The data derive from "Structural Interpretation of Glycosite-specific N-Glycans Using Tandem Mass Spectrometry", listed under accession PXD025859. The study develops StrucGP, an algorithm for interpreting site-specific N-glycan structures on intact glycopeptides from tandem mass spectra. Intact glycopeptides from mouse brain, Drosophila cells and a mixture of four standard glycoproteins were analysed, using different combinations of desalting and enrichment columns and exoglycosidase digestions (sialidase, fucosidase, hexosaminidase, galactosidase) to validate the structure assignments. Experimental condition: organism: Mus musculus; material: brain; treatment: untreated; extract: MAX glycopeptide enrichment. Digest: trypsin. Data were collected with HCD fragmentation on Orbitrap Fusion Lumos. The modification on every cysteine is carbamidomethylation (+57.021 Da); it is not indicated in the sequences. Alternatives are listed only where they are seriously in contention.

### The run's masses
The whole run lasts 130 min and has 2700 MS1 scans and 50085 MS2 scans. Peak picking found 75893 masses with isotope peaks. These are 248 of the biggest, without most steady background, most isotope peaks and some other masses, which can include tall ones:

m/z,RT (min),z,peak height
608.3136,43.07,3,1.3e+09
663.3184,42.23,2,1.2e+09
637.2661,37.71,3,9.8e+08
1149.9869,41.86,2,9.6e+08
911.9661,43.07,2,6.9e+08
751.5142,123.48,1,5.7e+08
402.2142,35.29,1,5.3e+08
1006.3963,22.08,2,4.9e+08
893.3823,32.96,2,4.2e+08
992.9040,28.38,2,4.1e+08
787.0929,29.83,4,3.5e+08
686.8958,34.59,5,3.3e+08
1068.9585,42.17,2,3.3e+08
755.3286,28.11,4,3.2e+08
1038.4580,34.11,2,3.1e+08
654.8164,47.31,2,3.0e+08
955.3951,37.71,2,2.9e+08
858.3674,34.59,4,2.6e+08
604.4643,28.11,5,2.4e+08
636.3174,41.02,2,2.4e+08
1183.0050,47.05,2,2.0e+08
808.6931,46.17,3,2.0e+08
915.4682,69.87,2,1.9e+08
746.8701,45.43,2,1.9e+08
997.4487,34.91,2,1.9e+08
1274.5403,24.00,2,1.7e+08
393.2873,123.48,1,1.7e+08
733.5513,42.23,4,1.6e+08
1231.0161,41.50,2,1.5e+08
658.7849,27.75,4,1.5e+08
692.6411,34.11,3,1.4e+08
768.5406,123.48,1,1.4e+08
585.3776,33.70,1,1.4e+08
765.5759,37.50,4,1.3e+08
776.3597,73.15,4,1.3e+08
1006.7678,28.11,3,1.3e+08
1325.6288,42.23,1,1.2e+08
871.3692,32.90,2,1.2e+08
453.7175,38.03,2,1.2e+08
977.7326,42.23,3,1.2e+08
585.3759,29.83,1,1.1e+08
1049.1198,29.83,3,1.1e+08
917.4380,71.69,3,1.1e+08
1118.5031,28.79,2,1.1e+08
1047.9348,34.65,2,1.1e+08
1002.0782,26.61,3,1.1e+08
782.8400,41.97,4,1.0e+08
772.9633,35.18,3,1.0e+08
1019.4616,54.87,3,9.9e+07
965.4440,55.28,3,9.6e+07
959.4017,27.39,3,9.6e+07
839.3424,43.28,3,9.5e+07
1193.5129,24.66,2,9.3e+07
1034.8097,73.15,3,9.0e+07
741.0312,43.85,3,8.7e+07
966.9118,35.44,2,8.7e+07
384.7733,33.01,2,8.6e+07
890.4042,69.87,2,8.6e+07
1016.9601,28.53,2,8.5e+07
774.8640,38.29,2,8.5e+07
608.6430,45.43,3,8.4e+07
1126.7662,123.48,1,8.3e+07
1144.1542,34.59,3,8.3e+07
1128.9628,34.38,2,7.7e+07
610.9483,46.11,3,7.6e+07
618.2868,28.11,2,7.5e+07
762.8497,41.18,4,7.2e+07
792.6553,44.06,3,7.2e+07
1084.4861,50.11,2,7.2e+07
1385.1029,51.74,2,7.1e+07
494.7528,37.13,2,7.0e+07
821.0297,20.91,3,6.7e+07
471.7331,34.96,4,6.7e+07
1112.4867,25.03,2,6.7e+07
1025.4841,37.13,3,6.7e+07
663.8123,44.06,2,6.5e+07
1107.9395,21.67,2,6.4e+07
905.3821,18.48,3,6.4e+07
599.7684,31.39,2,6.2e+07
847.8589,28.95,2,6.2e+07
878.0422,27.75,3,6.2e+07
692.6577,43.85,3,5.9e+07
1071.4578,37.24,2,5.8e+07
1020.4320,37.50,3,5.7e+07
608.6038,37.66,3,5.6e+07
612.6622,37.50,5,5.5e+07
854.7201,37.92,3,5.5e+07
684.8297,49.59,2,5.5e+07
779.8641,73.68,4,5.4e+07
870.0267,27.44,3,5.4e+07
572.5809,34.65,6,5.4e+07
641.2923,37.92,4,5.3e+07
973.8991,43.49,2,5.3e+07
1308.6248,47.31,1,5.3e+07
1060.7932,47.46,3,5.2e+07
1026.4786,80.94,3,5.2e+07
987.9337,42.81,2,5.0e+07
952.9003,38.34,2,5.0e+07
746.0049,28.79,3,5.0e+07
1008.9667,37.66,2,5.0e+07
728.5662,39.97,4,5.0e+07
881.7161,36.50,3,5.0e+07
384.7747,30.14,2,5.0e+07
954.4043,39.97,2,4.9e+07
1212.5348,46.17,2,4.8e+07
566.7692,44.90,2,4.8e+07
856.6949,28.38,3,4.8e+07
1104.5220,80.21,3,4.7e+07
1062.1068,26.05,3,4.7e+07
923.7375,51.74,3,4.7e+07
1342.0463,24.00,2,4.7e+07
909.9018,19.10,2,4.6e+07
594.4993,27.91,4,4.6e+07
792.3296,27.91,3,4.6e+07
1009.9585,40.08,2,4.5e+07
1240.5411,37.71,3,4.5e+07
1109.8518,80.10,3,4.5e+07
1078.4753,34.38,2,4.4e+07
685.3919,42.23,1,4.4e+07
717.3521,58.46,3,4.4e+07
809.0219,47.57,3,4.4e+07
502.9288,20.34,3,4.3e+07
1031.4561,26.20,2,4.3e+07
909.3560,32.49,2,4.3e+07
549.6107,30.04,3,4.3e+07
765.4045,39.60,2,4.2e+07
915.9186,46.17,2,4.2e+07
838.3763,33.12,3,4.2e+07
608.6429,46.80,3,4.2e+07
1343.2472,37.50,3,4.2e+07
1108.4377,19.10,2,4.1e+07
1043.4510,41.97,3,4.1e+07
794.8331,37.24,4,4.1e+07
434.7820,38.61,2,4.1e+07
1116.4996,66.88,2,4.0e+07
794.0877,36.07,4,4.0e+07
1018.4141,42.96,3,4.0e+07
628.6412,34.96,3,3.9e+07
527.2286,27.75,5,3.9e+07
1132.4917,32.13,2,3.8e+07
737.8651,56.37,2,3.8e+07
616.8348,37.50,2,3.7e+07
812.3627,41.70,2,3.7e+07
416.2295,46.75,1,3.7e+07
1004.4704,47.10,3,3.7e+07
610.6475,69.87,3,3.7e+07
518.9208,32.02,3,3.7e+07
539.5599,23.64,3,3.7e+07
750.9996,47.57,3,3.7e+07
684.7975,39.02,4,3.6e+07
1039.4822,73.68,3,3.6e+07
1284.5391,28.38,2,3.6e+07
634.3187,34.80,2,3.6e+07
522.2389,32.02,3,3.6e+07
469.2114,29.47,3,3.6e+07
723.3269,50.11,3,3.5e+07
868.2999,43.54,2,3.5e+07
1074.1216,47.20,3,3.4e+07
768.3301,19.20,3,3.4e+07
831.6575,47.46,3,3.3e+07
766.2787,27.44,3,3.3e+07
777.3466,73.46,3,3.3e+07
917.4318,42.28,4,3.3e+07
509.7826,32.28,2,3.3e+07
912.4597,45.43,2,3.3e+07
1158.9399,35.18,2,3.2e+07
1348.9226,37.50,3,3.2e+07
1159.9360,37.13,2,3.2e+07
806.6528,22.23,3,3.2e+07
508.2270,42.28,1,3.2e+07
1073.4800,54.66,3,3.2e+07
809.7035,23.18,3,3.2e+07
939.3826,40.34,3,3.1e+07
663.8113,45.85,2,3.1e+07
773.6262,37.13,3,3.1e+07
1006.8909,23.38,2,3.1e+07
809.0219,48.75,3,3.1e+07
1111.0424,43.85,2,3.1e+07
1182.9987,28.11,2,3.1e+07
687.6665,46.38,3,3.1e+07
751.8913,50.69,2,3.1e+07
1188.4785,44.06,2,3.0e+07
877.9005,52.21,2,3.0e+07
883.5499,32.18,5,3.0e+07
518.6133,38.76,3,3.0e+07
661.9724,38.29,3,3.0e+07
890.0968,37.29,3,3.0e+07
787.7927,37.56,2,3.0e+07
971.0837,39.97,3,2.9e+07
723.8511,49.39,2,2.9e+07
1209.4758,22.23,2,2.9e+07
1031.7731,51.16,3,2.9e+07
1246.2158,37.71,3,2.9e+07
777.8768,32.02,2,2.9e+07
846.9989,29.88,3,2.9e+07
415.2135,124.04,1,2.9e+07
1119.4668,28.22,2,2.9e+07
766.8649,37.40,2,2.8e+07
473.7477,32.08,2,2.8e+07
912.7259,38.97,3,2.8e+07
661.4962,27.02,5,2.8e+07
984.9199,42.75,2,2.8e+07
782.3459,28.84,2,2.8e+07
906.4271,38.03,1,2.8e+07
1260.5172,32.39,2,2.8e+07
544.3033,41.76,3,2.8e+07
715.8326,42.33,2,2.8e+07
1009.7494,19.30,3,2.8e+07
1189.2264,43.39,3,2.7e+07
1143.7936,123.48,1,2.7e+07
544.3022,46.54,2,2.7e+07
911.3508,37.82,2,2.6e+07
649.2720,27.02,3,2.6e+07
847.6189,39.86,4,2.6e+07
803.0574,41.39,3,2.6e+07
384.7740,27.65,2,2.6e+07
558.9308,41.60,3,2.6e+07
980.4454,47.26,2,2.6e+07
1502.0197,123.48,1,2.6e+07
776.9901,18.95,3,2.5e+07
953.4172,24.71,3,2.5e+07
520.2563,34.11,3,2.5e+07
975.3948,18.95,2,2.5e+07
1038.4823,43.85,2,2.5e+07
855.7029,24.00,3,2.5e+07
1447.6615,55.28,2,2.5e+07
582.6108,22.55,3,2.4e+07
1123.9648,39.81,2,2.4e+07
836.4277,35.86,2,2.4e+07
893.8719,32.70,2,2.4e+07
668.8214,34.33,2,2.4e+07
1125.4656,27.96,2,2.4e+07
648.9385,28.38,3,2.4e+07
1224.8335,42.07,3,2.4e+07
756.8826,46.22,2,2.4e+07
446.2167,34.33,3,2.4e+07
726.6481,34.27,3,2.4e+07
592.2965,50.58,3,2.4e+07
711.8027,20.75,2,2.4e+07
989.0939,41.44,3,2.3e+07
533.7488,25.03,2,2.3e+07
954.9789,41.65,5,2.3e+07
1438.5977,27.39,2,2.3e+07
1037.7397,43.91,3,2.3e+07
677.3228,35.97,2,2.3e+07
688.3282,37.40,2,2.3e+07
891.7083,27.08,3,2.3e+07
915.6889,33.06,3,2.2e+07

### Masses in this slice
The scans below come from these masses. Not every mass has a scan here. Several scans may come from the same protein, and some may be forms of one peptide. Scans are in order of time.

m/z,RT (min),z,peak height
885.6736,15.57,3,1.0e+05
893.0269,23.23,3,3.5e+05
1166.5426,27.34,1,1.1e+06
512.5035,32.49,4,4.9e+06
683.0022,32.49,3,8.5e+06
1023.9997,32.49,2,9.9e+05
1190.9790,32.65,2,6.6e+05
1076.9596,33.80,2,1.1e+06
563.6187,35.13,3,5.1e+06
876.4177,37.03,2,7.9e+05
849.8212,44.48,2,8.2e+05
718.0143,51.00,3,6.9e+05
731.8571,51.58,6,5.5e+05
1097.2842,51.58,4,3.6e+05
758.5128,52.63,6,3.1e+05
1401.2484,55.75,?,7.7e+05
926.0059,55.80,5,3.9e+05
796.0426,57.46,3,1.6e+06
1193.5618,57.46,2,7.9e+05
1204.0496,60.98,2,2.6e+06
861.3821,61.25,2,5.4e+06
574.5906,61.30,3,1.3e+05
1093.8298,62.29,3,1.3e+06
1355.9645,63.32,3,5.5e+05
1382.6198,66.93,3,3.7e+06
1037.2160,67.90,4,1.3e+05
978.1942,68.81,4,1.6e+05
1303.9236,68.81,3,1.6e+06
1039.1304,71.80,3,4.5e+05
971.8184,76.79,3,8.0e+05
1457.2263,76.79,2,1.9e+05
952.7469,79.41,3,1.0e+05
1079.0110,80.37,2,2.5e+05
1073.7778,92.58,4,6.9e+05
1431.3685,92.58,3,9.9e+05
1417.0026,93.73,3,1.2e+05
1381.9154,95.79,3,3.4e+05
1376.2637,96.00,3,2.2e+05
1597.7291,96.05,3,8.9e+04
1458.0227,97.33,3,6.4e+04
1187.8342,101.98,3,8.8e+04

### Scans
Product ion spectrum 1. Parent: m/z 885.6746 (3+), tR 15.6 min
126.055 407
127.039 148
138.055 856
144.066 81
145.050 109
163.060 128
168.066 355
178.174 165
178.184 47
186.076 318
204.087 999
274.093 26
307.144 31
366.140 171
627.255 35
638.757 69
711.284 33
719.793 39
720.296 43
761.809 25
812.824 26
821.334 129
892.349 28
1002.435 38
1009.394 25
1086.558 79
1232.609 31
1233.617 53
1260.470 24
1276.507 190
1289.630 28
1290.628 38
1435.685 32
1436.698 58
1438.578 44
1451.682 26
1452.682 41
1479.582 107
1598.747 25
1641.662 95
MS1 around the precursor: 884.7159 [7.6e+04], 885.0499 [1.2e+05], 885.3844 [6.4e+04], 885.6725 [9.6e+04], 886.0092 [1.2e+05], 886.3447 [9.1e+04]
Candidate: AN(+1216.42)HSHSGDYYCK
Reliability: very likely, 90%
Source protein: Low affinity immunoglobulin gamma Fc region receptor II (Fcgr2, P08101) (or a close relative)
Fragment assignments:
ox HexNAc: 204.087
ox HexNAc fragment: 138.055
ox HexNAc-2H2O: 168.066
ox HexNAc-H2O: 186.076
ox HexHexNAc: 366.140
Y1²⁺: 821.334
Y1: 1641.662
ox HexNAc fragment: 144.066
Y0: 1438.578
Y0²⁺ 13C: 720.296
Y0²⁺: 719.793
y10²⁺: 627.255
y2: 307.144
y7: 892.349

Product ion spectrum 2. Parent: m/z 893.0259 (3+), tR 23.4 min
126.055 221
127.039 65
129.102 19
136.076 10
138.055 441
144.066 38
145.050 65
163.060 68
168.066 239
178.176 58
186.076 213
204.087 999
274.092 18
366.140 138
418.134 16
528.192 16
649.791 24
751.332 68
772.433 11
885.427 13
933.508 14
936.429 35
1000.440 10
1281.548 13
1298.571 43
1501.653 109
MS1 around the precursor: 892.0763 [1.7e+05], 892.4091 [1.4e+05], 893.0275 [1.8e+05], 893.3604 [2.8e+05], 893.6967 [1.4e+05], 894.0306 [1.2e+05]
Candidate: SPN(+1378.48)DSEAWHQK
Reliability: very likely, 90%
Source protein: Pre-B-cell leukemia transcription factor-interacting protein 1 (Pbxip1, Q3TVI8)
Fragment assignments:
ox HexNAc: 204.087
ox HexNAc fragment: 138.055
ox HexNAc-2H2O: 168.066
ox HexNAc-H2O: 186.076
ox HexHexNAc: 366.140
Y1: 1501.653
Y1²⁺: 751.332
Y0: 1298.571
ox HexNAc fragment: 144.066
Y0²⁺: 649.791
y1-H2O: 129.102
ox Hex2HexNAc: 528.192
y7: 885.427
y8: 1000.440

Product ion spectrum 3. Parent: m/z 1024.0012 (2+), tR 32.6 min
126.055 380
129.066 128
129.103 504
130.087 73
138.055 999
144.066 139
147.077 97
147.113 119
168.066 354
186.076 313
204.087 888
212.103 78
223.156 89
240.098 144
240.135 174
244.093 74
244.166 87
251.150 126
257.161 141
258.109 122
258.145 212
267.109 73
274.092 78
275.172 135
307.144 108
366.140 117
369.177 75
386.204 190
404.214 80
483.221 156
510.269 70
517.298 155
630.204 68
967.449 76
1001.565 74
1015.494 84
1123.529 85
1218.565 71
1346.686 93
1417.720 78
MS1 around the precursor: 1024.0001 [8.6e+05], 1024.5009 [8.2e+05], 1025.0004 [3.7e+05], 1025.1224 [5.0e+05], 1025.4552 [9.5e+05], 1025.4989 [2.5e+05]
Candidate: EQKDEASEEKEQVLEQK
Reliability: near certain, 99%
Source protein: Microtubule-associated protein 1A (Map1a, Q9QYR6)
Fragment assignments:
y1-H2O: 129.103
y2-NH3: 258.145
b3: 386.204
b4-H2O: 483.221
y4: 517.298
b2-H2O: 240.098
y2-H2O: 257.161
y2: 275.172
b2: 258.109
y1: 147.113
y11: 1346.686
y3: 404.214
y12: 1417.720
b3-NH3: 369.177
y8: 1001.565
y1-NH3: 130.087

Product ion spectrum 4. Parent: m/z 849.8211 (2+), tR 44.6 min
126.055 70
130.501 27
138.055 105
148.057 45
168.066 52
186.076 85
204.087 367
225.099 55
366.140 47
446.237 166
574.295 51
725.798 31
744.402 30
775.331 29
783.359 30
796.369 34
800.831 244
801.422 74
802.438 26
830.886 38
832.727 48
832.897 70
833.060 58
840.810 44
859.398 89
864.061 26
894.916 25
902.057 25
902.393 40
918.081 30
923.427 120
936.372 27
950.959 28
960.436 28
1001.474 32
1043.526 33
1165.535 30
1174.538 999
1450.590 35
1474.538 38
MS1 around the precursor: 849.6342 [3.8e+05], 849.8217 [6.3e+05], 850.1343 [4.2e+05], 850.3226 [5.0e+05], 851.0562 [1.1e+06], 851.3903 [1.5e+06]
Candidate: no peptide assigned

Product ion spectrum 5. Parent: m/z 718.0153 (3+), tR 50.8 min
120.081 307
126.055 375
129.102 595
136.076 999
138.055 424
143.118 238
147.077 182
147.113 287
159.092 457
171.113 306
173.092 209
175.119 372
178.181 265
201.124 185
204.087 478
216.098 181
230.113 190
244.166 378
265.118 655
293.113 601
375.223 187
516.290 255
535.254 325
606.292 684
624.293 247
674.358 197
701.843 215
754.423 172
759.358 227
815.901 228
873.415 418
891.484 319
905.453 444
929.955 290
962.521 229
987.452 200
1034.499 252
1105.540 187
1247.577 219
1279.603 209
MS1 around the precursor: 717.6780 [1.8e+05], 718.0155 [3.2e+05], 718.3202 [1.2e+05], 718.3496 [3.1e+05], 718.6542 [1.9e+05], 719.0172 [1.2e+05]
Candidate: VAAHAAHSQSSAEWIACLDK
Reliability: very likely, 90%
Source protein: Rap guanine nucleotide exchange factor 4 (Rapgef4, Q9EQZ6)
Fragment assignments:
y5: 606.292
y1-H2O: 129.102
imm(W): 159.092
y7: 905.453
y4: 535.254
b2: 171.113
y1: 147.113
y8: 1034.499
b13²⁺: 624.293
a2: 143.118
b13: 1247.577
y11: 1279.603
y3: 375.223
y9: 1105.540

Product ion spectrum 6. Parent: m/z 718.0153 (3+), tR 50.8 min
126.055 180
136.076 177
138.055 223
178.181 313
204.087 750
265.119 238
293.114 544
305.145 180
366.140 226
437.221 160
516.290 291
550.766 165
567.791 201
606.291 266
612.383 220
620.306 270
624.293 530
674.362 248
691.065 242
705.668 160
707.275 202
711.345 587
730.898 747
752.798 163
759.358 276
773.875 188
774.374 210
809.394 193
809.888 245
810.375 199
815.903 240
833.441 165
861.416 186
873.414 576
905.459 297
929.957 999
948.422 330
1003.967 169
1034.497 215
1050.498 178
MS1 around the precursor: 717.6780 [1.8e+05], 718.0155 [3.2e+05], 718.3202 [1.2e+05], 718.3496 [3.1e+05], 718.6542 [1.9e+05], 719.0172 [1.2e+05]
Same precursor as scan 5 and at about the same time. Recurring here: scan 5's b13²⁺, y5, y7 and y8.
Candidate: VAAHAAHSQSSAEWIACLDK
Reliability: very likely, 90%
Source protein: Rap guanine nucleotide exchange factor 4 (Rapgef4, Q9EQZ6)
Fragment assignments:
b13²⁺: 624.293
y7: 905.459
y5: 606.291
b16²⁺ 13C: 809.888
y8: 1034.497
b15²⁺ 13C: 774.374
b16²⁺: 809.394
b15²⁺: 773.875
b12-H2O²⁺: 550.766
b9²⁺: 437.221

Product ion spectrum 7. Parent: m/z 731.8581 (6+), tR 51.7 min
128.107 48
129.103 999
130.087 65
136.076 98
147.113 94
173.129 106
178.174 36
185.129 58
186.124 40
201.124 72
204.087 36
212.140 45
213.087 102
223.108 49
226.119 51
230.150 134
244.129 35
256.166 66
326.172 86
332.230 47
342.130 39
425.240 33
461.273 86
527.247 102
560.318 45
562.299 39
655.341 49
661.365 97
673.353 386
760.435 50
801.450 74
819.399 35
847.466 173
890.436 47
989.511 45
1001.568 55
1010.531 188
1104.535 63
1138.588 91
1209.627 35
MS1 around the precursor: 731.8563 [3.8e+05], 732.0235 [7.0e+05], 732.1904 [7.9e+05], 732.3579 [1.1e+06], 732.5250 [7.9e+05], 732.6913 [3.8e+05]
Candidate: VTKPDLVHQEAVDKEESYESSGEHESLTMESLKPDEGKK
Reliability: toss-up, 60%
Source protein: Microtubule-associated protein 2 (Map2, P20357), if the peptide is right
Fragment assignments:
y1-H2O: 129.103
y6: 673.353
a2: 173.129
int. PDEGK: 527.247
imm(Y): 136.076
y1: 147.113
y4: 461.273
int. PDL: 326.172
y7: 801.450
b2: 201.124
y1-NH3: 130.087
y9: 1001.568
y6-H2O: 655.341
y3: 332.230
int. PDLVH: 562.299
int. PDE: 342.130
int. PDLV: 425.240

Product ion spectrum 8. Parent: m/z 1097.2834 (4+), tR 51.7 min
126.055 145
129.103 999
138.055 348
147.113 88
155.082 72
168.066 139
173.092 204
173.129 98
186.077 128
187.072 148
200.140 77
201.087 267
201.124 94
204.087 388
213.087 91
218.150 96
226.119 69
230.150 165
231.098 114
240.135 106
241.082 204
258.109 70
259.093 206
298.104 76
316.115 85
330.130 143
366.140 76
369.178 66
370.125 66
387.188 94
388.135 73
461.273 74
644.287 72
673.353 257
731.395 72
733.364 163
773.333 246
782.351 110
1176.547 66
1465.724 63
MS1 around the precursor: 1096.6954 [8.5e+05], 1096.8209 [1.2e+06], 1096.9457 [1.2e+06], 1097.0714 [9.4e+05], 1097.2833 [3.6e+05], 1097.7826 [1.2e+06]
Candidate: VTKPDLVHQEAVDKEESYESSGEHESLTMESLKPDEGKK
Reliability: toss-up, 60%
Source protein: Microtubule-associated protein 2 (Map2, P20357), if the peptide is right
Fragment assignments:
y1-H2O: 129.103
y6: 673.353
b19³⁺: 733.364
a2: 173.129
b2: 201.124
y1: 147.113
y4: 461.273

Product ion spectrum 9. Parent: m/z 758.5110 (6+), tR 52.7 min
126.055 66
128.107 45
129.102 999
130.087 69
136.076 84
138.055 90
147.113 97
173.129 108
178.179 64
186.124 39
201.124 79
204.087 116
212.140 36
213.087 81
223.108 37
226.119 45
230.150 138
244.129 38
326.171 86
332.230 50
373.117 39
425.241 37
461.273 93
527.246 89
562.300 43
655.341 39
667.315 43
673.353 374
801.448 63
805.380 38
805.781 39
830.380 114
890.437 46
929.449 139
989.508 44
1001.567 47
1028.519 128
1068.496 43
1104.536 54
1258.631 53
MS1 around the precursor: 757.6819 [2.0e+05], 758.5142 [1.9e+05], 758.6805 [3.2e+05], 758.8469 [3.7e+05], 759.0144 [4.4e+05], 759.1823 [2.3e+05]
Candidate: unidentified

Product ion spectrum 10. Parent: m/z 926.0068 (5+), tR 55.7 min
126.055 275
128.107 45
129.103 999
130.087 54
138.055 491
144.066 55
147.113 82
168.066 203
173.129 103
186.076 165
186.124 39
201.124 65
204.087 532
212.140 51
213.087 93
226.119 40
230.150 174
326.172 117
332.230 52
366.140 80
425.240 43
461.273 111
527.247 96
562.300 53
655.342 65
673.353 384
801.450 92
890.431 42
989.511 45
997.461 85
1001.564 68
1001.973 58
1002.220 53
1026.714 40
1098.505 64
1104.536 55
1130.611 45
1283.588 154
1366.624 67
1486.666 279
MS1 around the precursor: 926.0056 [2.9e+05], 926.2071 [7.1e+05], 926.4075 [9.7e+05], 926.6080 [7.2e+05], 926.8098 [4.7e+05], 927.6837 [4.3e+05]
Candidate: unknown

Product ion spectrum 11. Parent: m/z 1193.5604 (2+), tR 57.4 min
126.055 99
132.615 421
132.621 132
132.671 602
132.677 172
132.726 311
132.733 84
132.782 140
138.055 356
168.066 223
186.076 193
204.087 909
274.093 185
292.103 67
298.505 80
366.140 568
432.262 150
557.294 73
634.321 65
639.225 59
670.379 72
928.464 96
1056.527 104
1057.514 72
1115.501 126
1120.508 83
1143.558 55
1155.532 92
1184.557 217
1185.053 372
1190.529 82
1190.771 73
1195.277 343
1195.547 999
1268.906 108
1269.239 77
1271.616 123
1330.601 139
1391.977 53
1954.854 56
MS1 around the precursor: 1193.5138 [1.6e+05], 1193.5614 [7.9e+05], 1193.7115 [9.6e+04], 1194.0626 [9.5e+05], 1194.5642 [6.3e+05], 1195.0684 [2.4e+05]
Candidate: KVAELEEEQSQGSSSYSDWVK
Reliability: very likely, 90%
Source protein: Microtubule-associated protein 1A (Map1a, Q9QYR6)
Fragment assignments:
prec-NH3²⁺: 1185.053
prec-H2O²⁺: 1184.557
y3: 432.262
y12: 1330.601
y10: 1115.501
b11: 1271.616
b9: 1056.527
b8: 928.464
b20²⁺: 1120.508
b6: 670.379
y5: 634.321
b18: 1954.854
b10: 1143.558

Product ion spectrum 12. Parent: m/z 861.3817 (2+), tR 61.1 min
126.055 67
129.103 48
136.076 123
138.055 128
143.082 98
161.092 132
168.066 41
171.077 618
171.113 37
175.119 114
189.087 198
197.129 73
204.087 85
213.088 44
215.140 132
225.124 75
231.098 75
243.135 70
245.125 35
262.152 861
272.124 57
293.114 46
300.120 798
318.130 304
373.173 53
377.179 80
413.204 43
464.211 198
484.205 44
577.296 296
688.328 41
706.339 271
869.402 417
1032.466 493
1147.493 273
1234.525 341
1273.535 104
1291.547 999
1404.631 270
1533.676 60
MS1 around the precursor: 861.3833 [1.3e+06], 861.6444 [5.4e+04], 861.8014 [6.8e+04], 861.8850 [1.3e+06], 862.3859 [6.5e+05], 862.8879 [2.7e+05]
Candidate: STELGSDYYELSDSR
Reliability: near certain, 99%
Source protein: Microtubule-associated protein 2 (Map2, P20357)
Fragment assignments:
y11: 1291.547
y2: 262.152
b3-H2O: 300.120
b2-H2O: 171.077
y8: 1032.466
y7: 869.402
y10: 1234.525
b3: 318.130
y5: 577.296
y9: 1147.493
y6: 706.339
y12: 1404.631
y4: 464.211
b2: 189.087
int. EL-CO: 215.140
a2: 161.092
imm(Y): 136.076
y1: 175.119
y11-H2O: 1273.535
y3: 377.179
int. TE: 231.098
int. EL-H2O: 225.124
int. EL: 243.135
y13: 1533.676
int. LGSD: 373.173
int. YE: 293.114
int. TE-H2O: 213.088
b4-H2O: 413.204
y6-H2O: 688.328
int. LG: 171.113
y2-NH3: 245.125

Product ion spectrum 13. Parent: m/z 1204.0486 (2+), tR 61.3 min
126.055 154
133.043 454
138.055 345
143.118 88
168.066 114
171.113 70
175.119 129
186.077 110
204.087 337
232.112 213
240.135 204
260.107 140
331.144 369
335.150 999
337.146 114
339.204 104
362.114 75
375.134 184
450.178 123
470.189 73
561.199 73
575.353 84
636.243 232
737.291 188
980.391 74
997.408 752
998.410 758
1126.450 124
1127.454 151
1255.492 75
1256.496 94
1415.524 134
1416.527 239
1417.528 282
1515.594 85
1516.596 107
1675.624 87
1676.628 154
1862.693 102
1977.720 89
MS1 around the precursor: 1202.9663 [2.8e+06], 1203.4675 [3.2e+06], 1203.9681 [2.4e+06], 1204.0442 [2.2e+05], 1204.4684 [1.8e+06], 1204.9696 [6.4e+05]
Candidate: NSCIVCNMGHSNTEIDVTSLR
Reliability: toss-up, 60%
Source protein: S-adenosylhomocysteine hydrolase-like protein 1 (Ahcyl1, Q80SW1), if the peptide is right
Fragment assignments:
imm(C(cam)): 133.043
y1: 175.119
y5: 575.353
b3: 362.114
Apparently also in the isolation window: GLCVDGECVCEEPYTGEDCR [z=2] - b2 171.113, b3 331.144, y2 335.150, y3 450.178, y5 636.243, y6 737.291, y8 997.408, y9 1126.450, y10 1255.492, y11 1415.524

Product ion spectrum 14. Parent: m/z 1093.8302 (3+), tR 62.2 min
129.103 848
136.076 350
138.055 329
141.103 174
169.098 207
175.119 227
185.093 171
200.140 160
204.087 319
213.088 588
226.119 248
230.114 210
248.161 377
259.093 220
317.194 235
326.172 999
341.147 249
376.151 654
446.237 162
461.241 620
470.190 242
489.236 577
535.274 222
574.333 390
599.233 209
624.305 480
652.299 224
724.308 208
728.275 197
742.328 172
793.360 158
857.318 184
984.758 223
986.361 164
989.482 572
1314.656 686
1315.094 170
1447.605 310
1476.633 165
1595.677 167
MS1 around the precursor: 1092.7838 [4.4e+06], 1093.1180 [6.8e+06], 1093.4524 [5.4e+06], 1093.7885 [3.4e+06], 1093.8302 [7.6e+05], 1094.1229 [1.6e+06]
Candidate: YPDLYPQDEEEEEEAKPVEPVEETADTK
Reliability: very likely, 90%
Source protein: Mitochondrial intermembrane space import and assembly protein 40 (Chchd4, Q8VEA4)
Fragment assignments:
int. PDL: 326.172
y1-H2O: 129.103
y12: 1314.656
b3: 376.151
a4: 461.241
b4: 489.236
y9: 989.482
a5: 624.305
y2: 248.161
imm(Y): 136.076
int. PQD: 341.147
int. PQDE: 470.190
b5: 652.299
y5: 535.274
int. PQDEE: 599.233
int. PQDEEE: 728.275
y7: 793.360

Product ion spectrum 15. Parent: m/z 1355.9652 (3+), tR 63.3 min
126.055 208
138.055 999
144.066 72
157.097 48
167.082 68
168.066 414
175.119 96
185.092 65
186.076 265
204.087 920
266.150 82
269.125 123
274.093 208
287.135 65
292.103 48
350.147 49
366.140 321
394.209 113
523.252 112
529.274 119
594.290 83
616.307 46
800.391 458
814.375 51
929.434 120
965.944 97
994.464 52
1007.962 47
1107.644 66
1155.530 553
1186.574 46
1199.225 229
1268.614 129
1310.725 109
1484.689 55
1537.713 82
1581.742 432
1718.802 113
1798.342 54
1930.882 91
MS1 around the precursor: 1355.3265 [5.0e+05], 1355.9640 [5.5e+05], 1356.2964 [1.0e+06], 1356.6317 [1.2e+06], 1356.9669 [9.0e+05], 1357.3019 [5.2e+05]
Candidate: ASQPSPPAQEAGYSTLAQSYTPDHPSELPEEPSSPQER
Reliability: very likely, 90%
Source protein: Microtubule-associated protein 2 (Map2, P20357)
Fragment assignments:
y10: 1155.530
y7: 800.391
y14: 1581.742
y11: 1268.614
b3-H2O: 269.125
y8: 929.434
y4: 529.274
y15: 1718.802
int. PPAQ: 394.209
int. PPAQE: 523.252
y17²⁺: 965.944
y1: 175.119
y17: 1930.882
int. PPAQEA: 594.290
int. PPA: 266.150
b3: 287.135
y13: 1484.689
y33²⁺: 1798.342
int. PDH: 350.147
y18-NH3²⁺: 1007.962
y5: 616.307

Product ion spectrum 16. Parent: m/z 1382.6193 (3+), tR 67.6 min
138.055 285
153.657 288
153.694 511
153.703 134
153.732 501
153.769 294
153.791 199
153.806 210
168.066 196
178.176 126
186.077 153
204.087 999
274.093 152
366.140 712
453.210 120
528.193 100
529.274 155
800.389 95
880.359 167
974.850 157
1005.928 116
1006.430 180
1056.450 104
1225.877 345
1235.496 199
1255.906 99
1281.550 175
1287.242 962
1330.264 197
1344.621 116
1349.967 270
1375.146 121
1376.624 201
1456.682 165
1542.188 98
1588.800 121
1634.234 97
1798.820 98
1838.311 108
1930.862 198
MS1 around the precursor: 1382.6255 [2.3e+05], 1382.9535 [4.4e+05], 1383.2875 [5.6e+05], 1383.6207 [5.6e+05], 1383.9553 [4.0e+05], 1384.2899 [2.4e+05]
Candidate: ASQPSPPAQEAGYSTLAQSYTPDHPSELPEEPSS(+79.97)PQER
Reliability: toss-up, 40%
Alternative assignments: ASQPSPPAQEAGYSTLAQSYTPDHPSELPEEPS(+79.97)SPQER - long shot, 10%
Source protein: Microtubule-associated protein 2 (Map2, P20357), if the peptide is right
Fragment assignments (first sequence):
y35³⁺: 1287.242
prec-H3PO4³⁺: 1349.967
prec-H2O³⁺: 1376.624
y10: 1235.496
y17²⁺ 13C: 1006.430
y7: 880.359
y4: 529.274
b5-H2O: 453.210
y17²⁺: 1005.928
y33²⁺: 1838.311
y18²⁺: 1056.450

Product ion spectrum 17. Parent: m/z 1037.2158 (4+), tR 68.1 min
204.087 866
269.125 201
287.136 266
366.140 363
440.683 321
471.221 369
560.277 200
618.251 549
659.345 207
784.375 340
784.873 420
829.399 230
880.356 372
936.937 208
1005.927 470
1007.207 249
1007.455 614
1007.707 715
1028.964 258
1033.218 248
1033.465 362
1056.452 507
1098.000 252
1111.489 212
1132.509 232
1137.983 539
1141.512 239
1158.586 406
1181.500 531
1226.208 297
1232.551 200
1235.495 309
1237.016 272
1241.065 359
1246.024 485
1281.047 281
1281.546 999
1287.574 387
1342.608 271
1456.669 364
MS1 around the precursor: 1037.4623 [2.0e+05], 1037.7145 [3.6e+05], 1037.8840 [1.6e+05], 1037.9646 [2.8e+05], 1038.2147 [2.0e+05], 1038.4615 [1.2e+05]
Candidate: unidentified

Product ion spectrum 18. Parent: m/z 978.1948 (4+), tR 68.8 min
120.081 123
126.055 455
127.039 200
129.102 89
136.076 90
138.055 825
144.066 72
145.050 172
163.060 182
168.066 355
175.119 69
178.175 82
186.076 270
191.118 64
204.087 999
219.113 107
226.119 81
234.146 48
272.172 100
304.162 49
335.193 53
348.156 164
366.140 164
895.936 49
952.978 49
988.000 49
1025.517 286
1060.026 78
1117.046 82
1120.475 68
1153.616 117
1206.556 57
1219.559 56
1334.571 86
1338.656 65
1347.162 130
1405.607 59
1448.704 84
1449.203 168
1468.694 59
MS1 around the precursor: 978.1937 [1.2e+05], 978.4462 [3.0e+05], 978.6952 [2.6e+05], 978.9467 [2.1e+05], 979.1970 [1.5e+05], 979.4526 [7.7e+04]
Candidate: FAEIN(+1216.42)GSALCSYNIKPSEYTLTSK
Reliability: very likely, 90%
Source protein: Choline transporter-like protein 1 (Slc44a1, Q6X893)
Fragment assignments:
ox HexNAc: 204.087
ox HexNAc fragment: 138.055
ox HexNAc-2H2O: 168.066
y9: 1025.517
ox HexNAc-H2O: 186.076
Y1²⁺ 13C: 1449.203
b3: 348.156
ox HexHexNAc: 366.140
Y0²⁺: 1347.162
imm(F): 120.081
y10: 1153.616
b2: 219.113
imm(Y): 136.076
y1-H2O: 129.102
Y1²⁺: 1448.704
y20²⁺: 1117.046
y19²⁺: 1060.026
ox HexNAc fragment: 144.066
a2: 191.118
y3: 335.193
y17²⁺: 988.000
y15²⁺: 895.936
y2: 234.146

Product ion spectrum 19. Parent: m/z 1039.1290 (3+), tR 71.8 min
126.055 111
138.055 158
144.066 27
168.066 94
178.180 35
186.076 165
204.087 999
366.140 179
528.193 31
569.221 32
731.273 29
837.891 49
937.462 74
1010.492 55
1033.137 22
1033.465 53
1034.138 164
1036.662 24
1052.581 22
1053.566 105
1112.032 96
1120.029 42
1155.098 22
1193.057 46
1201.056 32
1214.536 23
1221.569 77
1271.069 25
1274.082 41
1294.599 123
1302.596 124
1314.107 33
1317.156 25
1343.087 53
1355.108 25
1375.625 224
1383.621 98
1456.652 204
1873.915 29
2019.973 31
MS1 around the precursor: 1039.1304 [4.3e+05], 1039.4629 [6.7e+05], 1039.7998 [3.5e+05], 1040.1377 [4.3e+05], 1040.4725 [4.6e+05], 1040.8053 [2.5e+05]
Candidate: no reliable match

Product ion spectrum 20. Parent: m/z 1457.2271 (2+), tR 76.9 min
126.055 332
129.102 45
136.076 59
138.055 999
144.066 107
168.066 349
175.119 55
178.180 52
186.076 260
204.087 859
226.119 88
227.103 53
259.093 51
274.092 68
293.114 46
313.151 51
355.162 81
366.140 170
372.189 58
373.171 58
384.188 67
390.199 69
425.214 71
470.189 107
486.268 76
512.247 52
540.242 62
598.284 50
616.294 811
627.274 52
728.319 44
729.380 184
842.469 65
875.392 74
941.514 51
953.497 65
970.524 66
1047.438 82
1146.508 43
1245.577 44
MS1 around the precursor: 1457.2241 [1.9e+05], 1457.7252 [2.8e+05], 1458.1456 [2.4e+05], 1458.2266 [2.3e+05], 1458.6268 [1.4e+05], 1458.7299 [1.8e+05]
Candidate: SPQAQDTLGSLAGGQTGCTIQLLPEQDK
Reliability: very likely, 90%
Source protein: Microtubule-associated protein 1A (Map1a, Q9QYR6)
Fragment assignments:
y5: 616.294
y6: 729.380
int. PEQD: 470.189
int. PEQ: 355.162
int. PQAQ: 425.214
y3: 390.199
b4: 384.188
y8: 970.524
y8-NH3: 953.497
y7: 842.469
int. PQAQD: 540.242
y3-H2O: 372.189
y3-NH3: 373.171
b5: 512.247
b6: 627.274
b3: 313.151
y5-H2O: 598.284
y1-H2O: 129.102
b7: 728.319

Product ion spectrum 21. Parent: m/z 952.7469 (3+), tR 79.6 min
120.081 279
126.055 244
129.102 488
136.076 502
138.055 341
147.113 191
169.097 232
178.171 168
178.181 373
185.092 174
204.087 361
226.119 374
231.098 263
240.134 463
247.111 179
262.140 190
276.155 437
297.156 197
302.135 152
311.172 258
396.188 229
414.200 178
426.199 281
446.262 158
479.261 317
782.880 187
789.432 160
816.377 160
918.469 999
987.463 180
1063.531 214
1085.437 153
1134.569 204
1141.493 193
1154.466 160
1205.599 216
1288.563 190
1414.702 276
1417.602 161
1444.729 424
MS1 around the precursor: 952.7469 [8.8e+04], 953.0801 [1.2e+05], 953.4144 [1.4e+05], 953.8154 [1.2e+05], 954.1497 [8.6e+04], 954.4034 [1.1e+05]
Candidate: TEATQGLDYVPSAGTIS(+79.97)PTSS(+79.97)LEEDK
Reliability: toss-up, 45%
Alternative assignments: TEATQGLDYVPSAGTIS(+79.97)PTS(+79.97)SLEEDK - long shot, 20%; TEATQGLDYVPSAGTIS(+79.97)PT(+79.97)SSLEEDK - long shot, 5%
Source protein: Microtubule-associated protein 1A (Map1a, Q9QYR6), if the peptide is right
Fragment assignments (first sequence):
imm(Y): 136.076
y1-H2O: 129.102
b2: 231.098
y1: 147.113
y2: 262.140
y9-H3PO4: 987.463
y10-H3PO4: 1154.466
b8: 816.377
y9: 1085.437
b3: 302.135

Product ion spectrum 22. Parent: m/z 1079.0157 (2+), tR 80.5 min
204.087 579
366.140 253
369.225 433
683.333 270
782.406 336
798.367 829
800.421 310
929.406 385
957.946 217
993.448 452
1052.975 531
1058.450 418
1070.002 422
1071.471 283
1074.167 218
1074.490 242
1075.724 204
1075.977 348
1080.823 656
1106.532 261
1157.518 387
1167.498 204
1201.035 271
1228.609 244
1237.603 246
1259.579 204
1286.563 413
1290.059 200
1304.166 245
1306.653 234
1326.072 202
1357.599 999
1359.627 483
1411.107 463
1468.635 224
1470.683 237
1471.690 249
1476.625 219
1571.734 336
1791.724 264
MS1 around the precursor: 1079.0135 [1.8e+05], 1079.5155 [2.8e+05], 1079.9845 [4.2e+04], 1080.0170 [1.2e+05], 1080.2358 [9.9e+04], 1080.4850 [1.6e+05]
Candidate: LEGAGSATIAEVEMPFYEDK
Reliability: very likely, 90%
Source protein: Microtubule-associated protein 2 (Map2, P20357)
Fragment assignments:
y11: 1357.599
y6: 798.367
prec-H2O²⁺: 1070.002
y8: 1058.450
y10: 1286.563
y9: 1157.518
y7: 929.406
y13: 1571.734
b9-H2O: 782.406
b9: 800.421
y12 13C: 1471.690
b13: 1228.609
y12: 1470.683
y18²⁺: 957.946

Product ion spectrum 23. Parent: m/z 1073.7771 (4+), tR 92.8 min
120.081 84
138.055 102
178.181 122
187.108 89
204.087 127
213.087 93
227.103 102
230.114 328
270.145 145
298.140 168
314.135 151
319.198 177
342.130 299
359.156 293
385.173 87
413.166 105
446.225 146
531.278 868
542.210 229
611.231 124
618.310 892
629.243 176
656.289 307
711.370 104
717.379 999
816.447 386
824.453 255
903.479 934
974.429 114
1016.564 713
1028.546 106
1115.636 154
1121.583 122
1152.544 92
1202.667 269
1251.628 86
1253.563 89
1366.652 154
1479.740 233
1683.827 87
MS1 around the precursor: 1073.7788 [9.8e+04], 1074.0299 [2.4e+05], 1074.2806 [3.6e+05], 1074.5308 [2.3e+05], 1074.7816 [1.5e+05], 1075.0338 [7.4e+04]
Candidate: TQEPAEPQKDELLGFTDQSFSPEDAESLSVLSVVSPDTAK
Reliability: very likely, 90%
Source protein: Microtubule-associated protein 1A (Map1a, Q9QYR6)
Fragment assignments:
y7: 717.379
y9: 903.479
y6: 618.310
y5: 531.278
y10: 1016.564
y8: 816.447
b2: 230.114
b6: 656.289
b3-NH3: 342.130
b3: 359.156
y12: 1202.667
b13: 1479.740
int. PEDAE: 542.210
y3: 319.198
int. PEDAES: 629.243
int. EPA: 298.140
y11: 1115.636
b12: 1366.652
int. SPE: 314.135
int. PEDA: 413.166
int. PQKDEL: 711.370
int. EP: 227.103
b2-NH3: 213.087
int. SV: 187.108
b11: 1253.563
int. PDTA: 385.173
b15: 1683.827
imm(F): 120.081

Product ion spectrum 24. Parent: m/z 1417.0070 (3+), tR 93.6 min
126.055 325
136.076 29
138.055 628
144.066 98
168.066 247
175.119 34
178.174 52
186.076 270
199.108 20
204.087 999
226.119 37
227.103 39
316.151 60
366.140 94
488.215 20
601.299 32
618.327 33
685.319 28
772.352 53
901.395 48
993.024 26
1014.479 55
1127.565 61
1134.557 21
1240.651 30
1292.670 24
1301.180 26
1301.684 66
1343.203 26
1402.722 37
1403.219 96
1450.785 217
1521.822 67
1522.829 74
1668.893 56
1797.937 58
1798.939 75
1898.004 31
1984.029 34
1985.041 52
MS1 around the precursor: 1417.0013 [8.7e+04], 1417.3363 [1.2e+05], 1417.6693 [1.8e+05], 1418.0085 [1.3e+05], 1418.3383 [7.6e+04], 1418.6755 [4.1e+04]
Candidate: ATAFNLSVEFAPIILLESHCAAAR, glycosylated (about 1648 Da of glycan, composition uncertain)
Reliability: very likely, 90%
Source protein: Myelin-associated glycoprotein (Mag, P20917)
Fragment assignments:
ox HexNAc: 204.087
ox HexNAc fragment: 138.055
ox HexNAc-H2O: 186.076
ox HexNAc-2H2O: 168.066
y13: 1450.785
ox HexNAc fragment: 144.066
Y1²⁺ 13C: 1403.219
ox HexHexNAc: 366.140
y16 13C: 1798.939
y14 13C: 1522.829
y14: 1521.822
Y0²⁺ 13C: 1301.684
y10: 1127.565
int. SVE: 316.151
y16: 1797.937
y15: 1668.893
y9: 1014.479
y7: 772.352
y18 13C: 1985.041
y8: 901.395
Y1²⁺: 1402.722
b3-H2O: 226.119
y18: 1984.029
y1: 175.119
b6: 618.327
b6-NH3: 601.299
y11: 1240.651
y6: 685.319
Y0²⁺: 1301.180
b11-NH3: 1134.557
b5-NH3: 488.215

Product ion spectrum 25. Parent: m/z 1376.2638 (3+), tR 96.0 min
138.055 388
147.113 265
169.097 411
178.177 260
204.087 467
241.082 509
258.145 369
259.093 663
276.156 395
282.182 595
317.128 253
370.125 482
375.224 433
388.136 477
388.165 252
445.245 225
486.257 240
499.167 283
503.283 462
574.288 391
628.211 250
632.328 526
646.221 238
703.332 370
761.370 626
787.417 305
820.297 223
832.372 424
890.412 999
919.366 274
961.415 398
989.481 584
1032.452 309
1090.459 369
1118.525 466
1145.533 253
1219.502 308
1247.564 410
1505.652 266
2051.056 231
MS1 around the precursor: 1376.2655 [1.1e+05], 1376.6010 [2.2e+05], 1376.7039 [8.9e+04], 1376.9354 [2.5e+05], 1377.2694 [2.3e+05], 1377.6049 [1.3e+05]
Candidate: GMQAMDGEVLLPALYEEEEEEEEEEEEVEEEQVEK
Reliability: near certain, 99%
Source protein: Coiled-coil domain containing 136 (Ccdc136, E9QP94)
Fragment assignments:
y7: 890.412
int. EE: 259.093
y6: 761.370
int. LPA: 282.182
y8: 989.481
y5: 632.328
int. EE-H2O: 241.082
int. EEE-H2O: 370.125
int. EEE: 388.136
y9: 1118.525
y4: 503.283
y3: 375.224
int. PA: 169.097
y10: 1247.564
y2: 276.156
int. PALYE: 574.288
int. PALYEE: 703.332
y2-H2O: 258.145
b10: 1032.452
b9: 919.366
y12: 1505.652
y1: 147.113
b3: 317.128
b11: 1145.533
b4: 388.165
y4-NH3: 486.257
int. PALY: 445.245
b8: 820.297

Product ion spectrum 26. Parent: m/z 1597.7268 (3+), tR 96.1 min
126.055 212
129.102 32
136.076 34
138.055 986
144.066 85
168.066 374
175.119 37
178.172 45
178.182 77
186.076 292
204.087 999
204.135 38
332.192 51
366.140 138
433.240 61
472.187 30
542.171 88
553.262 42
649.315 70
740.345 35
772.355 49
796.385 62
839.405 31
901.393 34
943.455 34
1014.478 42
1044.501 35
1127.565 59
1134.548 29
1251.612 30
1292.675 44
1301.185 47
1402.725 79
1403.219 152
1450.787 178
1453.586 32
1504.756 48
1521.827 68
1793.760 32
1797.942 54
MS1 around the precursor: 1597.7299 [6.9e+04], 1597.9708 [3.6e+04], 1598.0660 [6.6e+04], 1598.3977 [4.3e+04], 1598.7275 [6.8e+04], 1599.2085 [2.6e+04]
Candidate: ATAFNLSVEFAPIILLESHCAAAR with an N-glycan of about 2190 Da, composition not settled
Reliability: very likely, 90%
Source protein: Myelin-associated glycoprotein (Mag, P20917)
Fragment assignments:
ox HexNAc: 204.087
ox HexNAc fragment: 138.055
ox HexNAc-2H2O: 168.066
ox HexNAc-H2O: 186.076
y13: 1450.787
Y1²⁺ 13C: 1403.219
ox HexHexNAc: 366.140
ox HexNAc fragment: 144.066
Y1²⁺: 1402.725
y14: 1521.827
y10: 1127.565
y16: 1797.942
y7: 772.355
Y0²⁺: 1301.185
y9: 1014.478
y1: 175.119
y8: 901.393
b11-NH3: 1134.548

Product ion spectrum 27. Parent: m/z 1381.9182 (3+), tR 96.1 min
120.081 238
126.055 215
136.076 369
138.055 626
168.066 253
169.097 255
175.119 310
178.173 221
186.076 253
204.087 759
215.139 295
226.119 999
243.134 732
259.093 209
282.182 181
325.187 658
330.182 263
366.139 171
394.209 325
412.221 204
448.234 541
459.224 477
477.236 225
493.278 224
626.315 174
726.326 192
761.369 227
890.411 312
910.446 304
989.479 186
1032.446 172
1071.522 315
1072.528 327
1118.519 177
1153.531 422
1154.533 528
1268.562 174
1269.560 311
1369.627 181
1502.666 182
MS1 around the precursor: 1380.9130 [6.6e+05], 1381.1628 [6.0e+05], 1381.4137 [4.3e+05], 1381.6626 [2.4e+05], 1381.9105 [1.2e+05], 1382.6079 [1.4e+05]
Against scan 25, this peptide measures about 16.96 Da heavier. The peaks in common include that scan's y6, y7, y8 and y9.
Candidate: (+42.01)-M(+15.99)QAM(+15.99)DGEVLLPALYEEEEEEEEEEEEVEEEQVEK
Reliability: toss-up, 55%
Source protein: Coiled-coil domain containing 136 (Ccdc136, E9QP94), if the peptide is right
Fragment assignments:
imm(Y): 136.076
y7: 890.411
y6: 761.369
y8: 989.479
y9: 1118.519

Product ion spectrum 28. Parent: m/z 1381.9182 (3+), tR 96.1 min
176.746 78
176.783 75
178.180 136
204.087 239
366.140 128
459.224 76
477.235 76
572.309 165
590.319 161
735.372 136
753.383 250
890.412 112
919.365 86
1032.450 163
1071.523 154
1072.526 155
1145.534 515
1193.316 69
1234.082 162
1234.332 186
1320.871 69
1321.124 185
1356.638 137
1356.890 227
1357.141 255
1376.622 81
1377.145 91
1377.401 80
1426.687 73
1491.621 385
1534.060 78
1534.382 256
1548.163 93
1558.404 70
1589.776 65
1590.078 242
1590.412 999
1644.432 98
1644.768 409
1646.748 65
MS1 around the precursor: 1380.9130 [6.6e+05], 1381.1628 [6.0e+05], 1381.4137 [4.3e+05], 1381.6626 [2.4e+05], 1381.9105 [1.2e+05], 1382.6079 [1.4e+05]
Candidate: (+42.01)-M(+15.99)QAM(+15.99)DGEVLLPALYEEEEEEEEEEEEVEEEQVEK
Reliability: toss-up, 60%
Source protein: Coiled-coil domain containing 136 (Ccdc136, E9QP94), if the peptide is right
Fragment assignments:
y24²⁺: 1491.621
y7: 890.412
y25²⁺: 1548.163
y11: 1376.622
b13-NH3: 1426.687

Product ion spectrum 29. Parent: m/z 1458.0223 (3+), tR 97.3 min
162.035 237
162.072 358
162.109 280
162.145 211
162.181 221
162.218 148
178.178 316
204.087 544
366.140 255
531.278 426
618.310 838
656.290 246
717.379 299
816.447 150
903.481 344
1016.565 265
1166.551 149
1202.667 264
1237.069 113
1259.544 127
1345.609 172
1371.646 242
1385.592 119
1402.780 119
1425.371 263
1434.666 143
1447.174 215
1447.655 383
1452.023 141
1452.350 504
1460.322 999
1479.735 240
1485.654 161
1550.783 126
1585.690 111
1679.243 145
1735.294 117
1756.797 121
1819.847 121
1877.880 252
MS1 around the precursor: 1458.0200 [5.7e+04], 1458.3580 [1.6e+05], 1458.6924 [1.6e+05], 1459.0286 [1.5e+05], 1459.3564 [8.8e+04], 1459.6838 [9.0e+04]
Against scan 23, this peptide measures about 79.97 Da heavier. Shared peaks include scan 23's b13, y5, y6, y7, y8, y9, y10 and y12.
Candidate: TQEPAEPQKDELLGFTDQSFS(+79.97)PEDAESLSVLSVVSPDTAK
Reliability: likely, 65%
Alternative assignments: TQEPAEPQKDELLGFTDQS(+79.97)FSPEDAESLSVLSVVSPDTAK - long shot, 10%
Source protein: Microtubule-associated protein 1A (Map1a, Q9QYR6), if the peptide is right
Fragment assignments (first sequence):
y6: 618.310
prec-NH3³⁺: 1452.350
y5: 531.278
y9: 903.481
y7: 717.379
y10: 1016.565
y12: 1202.667
b34²⁺: 1877.880
b6: 656.290
b13: 1479.735
y8: 816.447
prec-H2O³⁺: 1452.023
y14: 1402.780
b24²⁺: 1385.592
b31²⁺: 1735.294
y23²⁺: 1237.069
b28²⁺: 1585.690

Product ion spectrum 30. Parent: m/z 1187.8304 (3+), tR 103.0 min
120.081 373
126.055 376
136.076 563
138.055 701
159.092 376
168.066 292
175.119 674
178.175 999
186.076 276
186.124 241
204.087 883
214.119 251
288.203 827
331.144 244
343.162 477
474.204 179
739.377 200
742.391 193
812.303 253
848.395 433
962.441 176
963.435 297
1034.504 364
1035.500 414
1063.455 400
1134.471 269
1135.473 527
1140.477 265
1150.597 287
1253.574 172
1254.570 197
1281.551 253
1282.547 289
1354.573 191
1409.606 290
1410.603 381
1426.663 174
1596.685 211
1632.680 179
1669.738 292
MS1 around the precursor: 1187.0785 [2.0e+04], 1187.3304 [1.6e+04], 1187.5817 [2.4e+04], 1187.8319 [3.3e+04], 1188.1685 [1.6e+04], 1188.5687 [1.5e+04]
Candidate: NVEMVEGDQGQMCINMEWGAFGDN(+0.98)GCLDDIR
Reliability: likely, 80%
Source protein: Hexokinase-1 (HK1, P19367, Homo sapiens), if the peptide is right
Fragment assignments:
y2: 288.203
y1: 175.119
y10: 1135.473
b3: 343.162
y7: 848.395
y13: 1410.603
imm(W): 159.092
imm(F): 120.081
y8: 963.435
y11: 1282.547
b2: 214.119
int. GCL: 331.144
a2: 186.124
y14: 1596.685
b4: 474.204

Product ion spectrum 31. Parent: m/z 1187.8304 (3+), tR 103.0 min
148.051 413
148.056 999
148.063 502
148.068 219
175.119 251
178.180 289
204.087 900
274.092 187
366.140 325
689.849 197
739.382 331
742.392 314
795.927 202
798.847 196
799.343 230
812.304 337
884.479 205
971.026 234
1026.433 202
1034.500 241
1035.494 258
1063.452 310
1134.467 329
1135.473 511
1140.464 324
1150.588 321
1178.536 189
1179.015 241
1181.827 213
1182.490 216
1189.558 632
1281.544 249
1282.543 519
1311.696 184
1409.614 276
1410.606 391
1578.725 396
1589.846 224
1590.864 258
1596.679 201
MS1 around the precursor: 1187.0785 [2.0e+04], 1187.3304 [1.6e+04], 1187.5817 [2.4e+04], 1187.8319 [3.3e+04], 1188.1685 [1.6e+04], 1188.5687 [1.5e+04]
Candidate: NVEMVEGDQGQMCINMEWGAFGDN(+0.98)GCLDDIR
Reliability: toss-up, 50%
Source protein: Hexokinase-1 (HK1, P19367, Homo sapiens), if the peptide is right
Fragment assignments:
y11: 1282.543
y10: 1135.473
y13: 1410.606
y1: 175.119
y14²⁺ 13C: 799.343
prec-H2O³⁺: 1181.827
y14: 1596.679
y14²⁺: 798.847

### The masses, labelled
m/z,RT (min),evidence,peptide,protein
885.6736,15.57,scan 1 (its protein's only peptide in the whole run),AN(+1216.42)HSHSGDYYCK,Fcgr2 (or a close relative) (rests on one peptide)
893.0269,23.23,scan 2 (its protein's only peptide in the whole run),SPN(+1378.48)DSEAWHQK,Pbxip1 (rests on one peptide)
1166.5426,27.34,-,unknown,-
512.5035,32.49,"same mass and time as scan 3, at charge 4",EQKDEASEEKEQVLEQK,Map1a
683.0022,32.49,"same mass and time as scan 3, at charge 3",EQKDEASEEKEQVLEQK,Map1a
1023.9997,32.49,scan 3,EQKDEASEEKEQVLEQK,Map1a
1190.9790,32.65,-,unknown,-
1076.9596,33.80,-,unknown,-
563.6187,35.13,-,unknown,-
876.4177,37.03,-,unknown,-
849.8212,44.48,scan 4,unknown,-
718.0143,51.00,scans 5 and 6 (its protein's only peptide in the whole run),VAAHAAHSQSSAEWIACLDK,Rapgef4 (rests on one peptide)
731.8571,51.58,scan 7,VTKPDLVHQEAVDKEESYESSGEHESLTMESLKPDEGKK (uncertain),"Map2, if the peptide is right"
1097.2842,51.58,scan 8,VTKPDLVHQEAVDKEESYESSGEHESLTMESLKPDEGKK (uncertain),"Map2, if the peptide is right"
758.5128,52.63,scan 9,unknown,-
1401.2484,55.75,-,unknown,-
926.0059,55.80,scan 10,unknown,-
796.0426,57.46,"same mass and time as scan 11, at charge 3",KVAELEEEQSQGSSSYSDWVK,Map1a
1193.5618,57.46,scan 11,KVAELEEEQSQGSSSYSDWVK,Map1a
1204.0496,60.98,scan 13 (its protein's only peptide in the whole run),NSCIVCNMGHSNTEIDVTSLR (uncertain),"Ahcyl1, if the peptide is right (rests on one peptide)"
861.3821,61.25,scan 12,STELGSDYYELSDSR,Map2
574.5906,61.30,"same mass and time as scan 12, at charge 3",STELGSDYYELSDSR,Map2
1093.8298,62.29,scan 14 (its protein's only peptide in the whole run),YPDLYPQDEEEEEEAKPVEPVEETADTK,Chchd4 (rests on one peptide)
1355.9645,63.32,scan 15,ASQPSPPAQEAGYSTLAQSYTPDHPSELPEEPSSPQER,Map2
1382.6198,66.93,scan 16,ASQPSPPAQEAGYSTLAQSYTPDHPSELPEEPSS(+79.97)PQER (only a guess),"Map2, if the peptide is right"
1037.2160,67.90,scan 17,unknown,-
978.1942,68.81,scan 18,FAEIN(+1216.42)GSALCSYNIKPSEYTLTSK,Slc44a1
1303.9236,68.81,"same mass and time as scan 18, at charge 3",FAEIN(+1216.42)GSALCSYNIKPSEYTLTSK,Slc44a1
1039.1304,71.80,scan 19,unknown,-
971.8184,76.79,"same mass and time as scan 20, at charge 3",SPQAQDTLGSLAGGQTGCTIQLLPEQDK,Map1a
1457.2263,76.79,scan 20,SPQAQDTLGSLAGGQTGCTIQLLPEQDK,Map1a
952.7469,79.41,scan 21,TEATQGLDYVPSAGTIS(+79.97)PTSS(+79.97)LEEDK (only a guess),"Map1a, if the peptide is right"
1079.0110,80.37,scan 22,LEGAGSATIAEVEMPFYEDK,Map2
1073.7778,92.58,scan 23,TQEPAEPQKDELLGFTDQSFSPEDAESLSVLSVVSPDTAK,Map1a
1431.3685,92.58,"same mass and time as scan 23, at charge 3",TQEPAEPQKDELLGFTDQSFSPEDAESLSVLSVVSPDTAK,Map1a
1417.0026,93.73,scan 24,"ATAFNLSVEFAPIILLESHCAAAR, glycosylated (about 1648 Da of glycan, composition uncertain)",Mag
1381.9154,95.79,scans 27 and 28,(+42.01)-M(+15.99)QAM(+15.99)DGEVLLPALYEEEEEEEEEEEEVEEEQVEK (uncertain),"Ccdc136, if the peptide is right"
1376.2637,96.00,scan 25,GMQAMDGEVLLPALYEEEEEEEEEEEEVEEEQVEK,Ccdc136
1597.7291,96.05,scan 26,ATAFNLSVEFAPIILLESHCAAAR plus an N-glycan near 2190 Da; its composition is open,Mag
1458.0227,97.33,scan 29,TQEPAEPQKDELLGFTDQSFS(+79.97)PEDAESLSVLSVVSPDTAK (uncertain),"Map1a, if the peptide is right"
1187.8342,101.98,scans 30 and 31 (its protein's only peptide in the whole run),NVEMVEGDQGQMCINMEWGAFGDN(+0.98)GCLDDIR (uncertain),"HK1, if the peptide is right (rests on one peptide)"

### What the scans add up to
- Scans 3, 11, 20 and 23: 4 peptides of Microtubule-associated protein 1A (Map1a, Q9QYR6). These scans cover residues 105-125, 1062-1089, 1113-1152 and 1510-1526 of its 2776 residues. Scans 21 and 29 may belong here too.
- Scans 12, 15 and 22: 3 peptides of Microtubule-associated protein 2 (Map2, P20357). These scans cover residues 545-564, 583-597 and 622-659 of its 1828 residues. Scans 7, 8 and 16 may belong here too.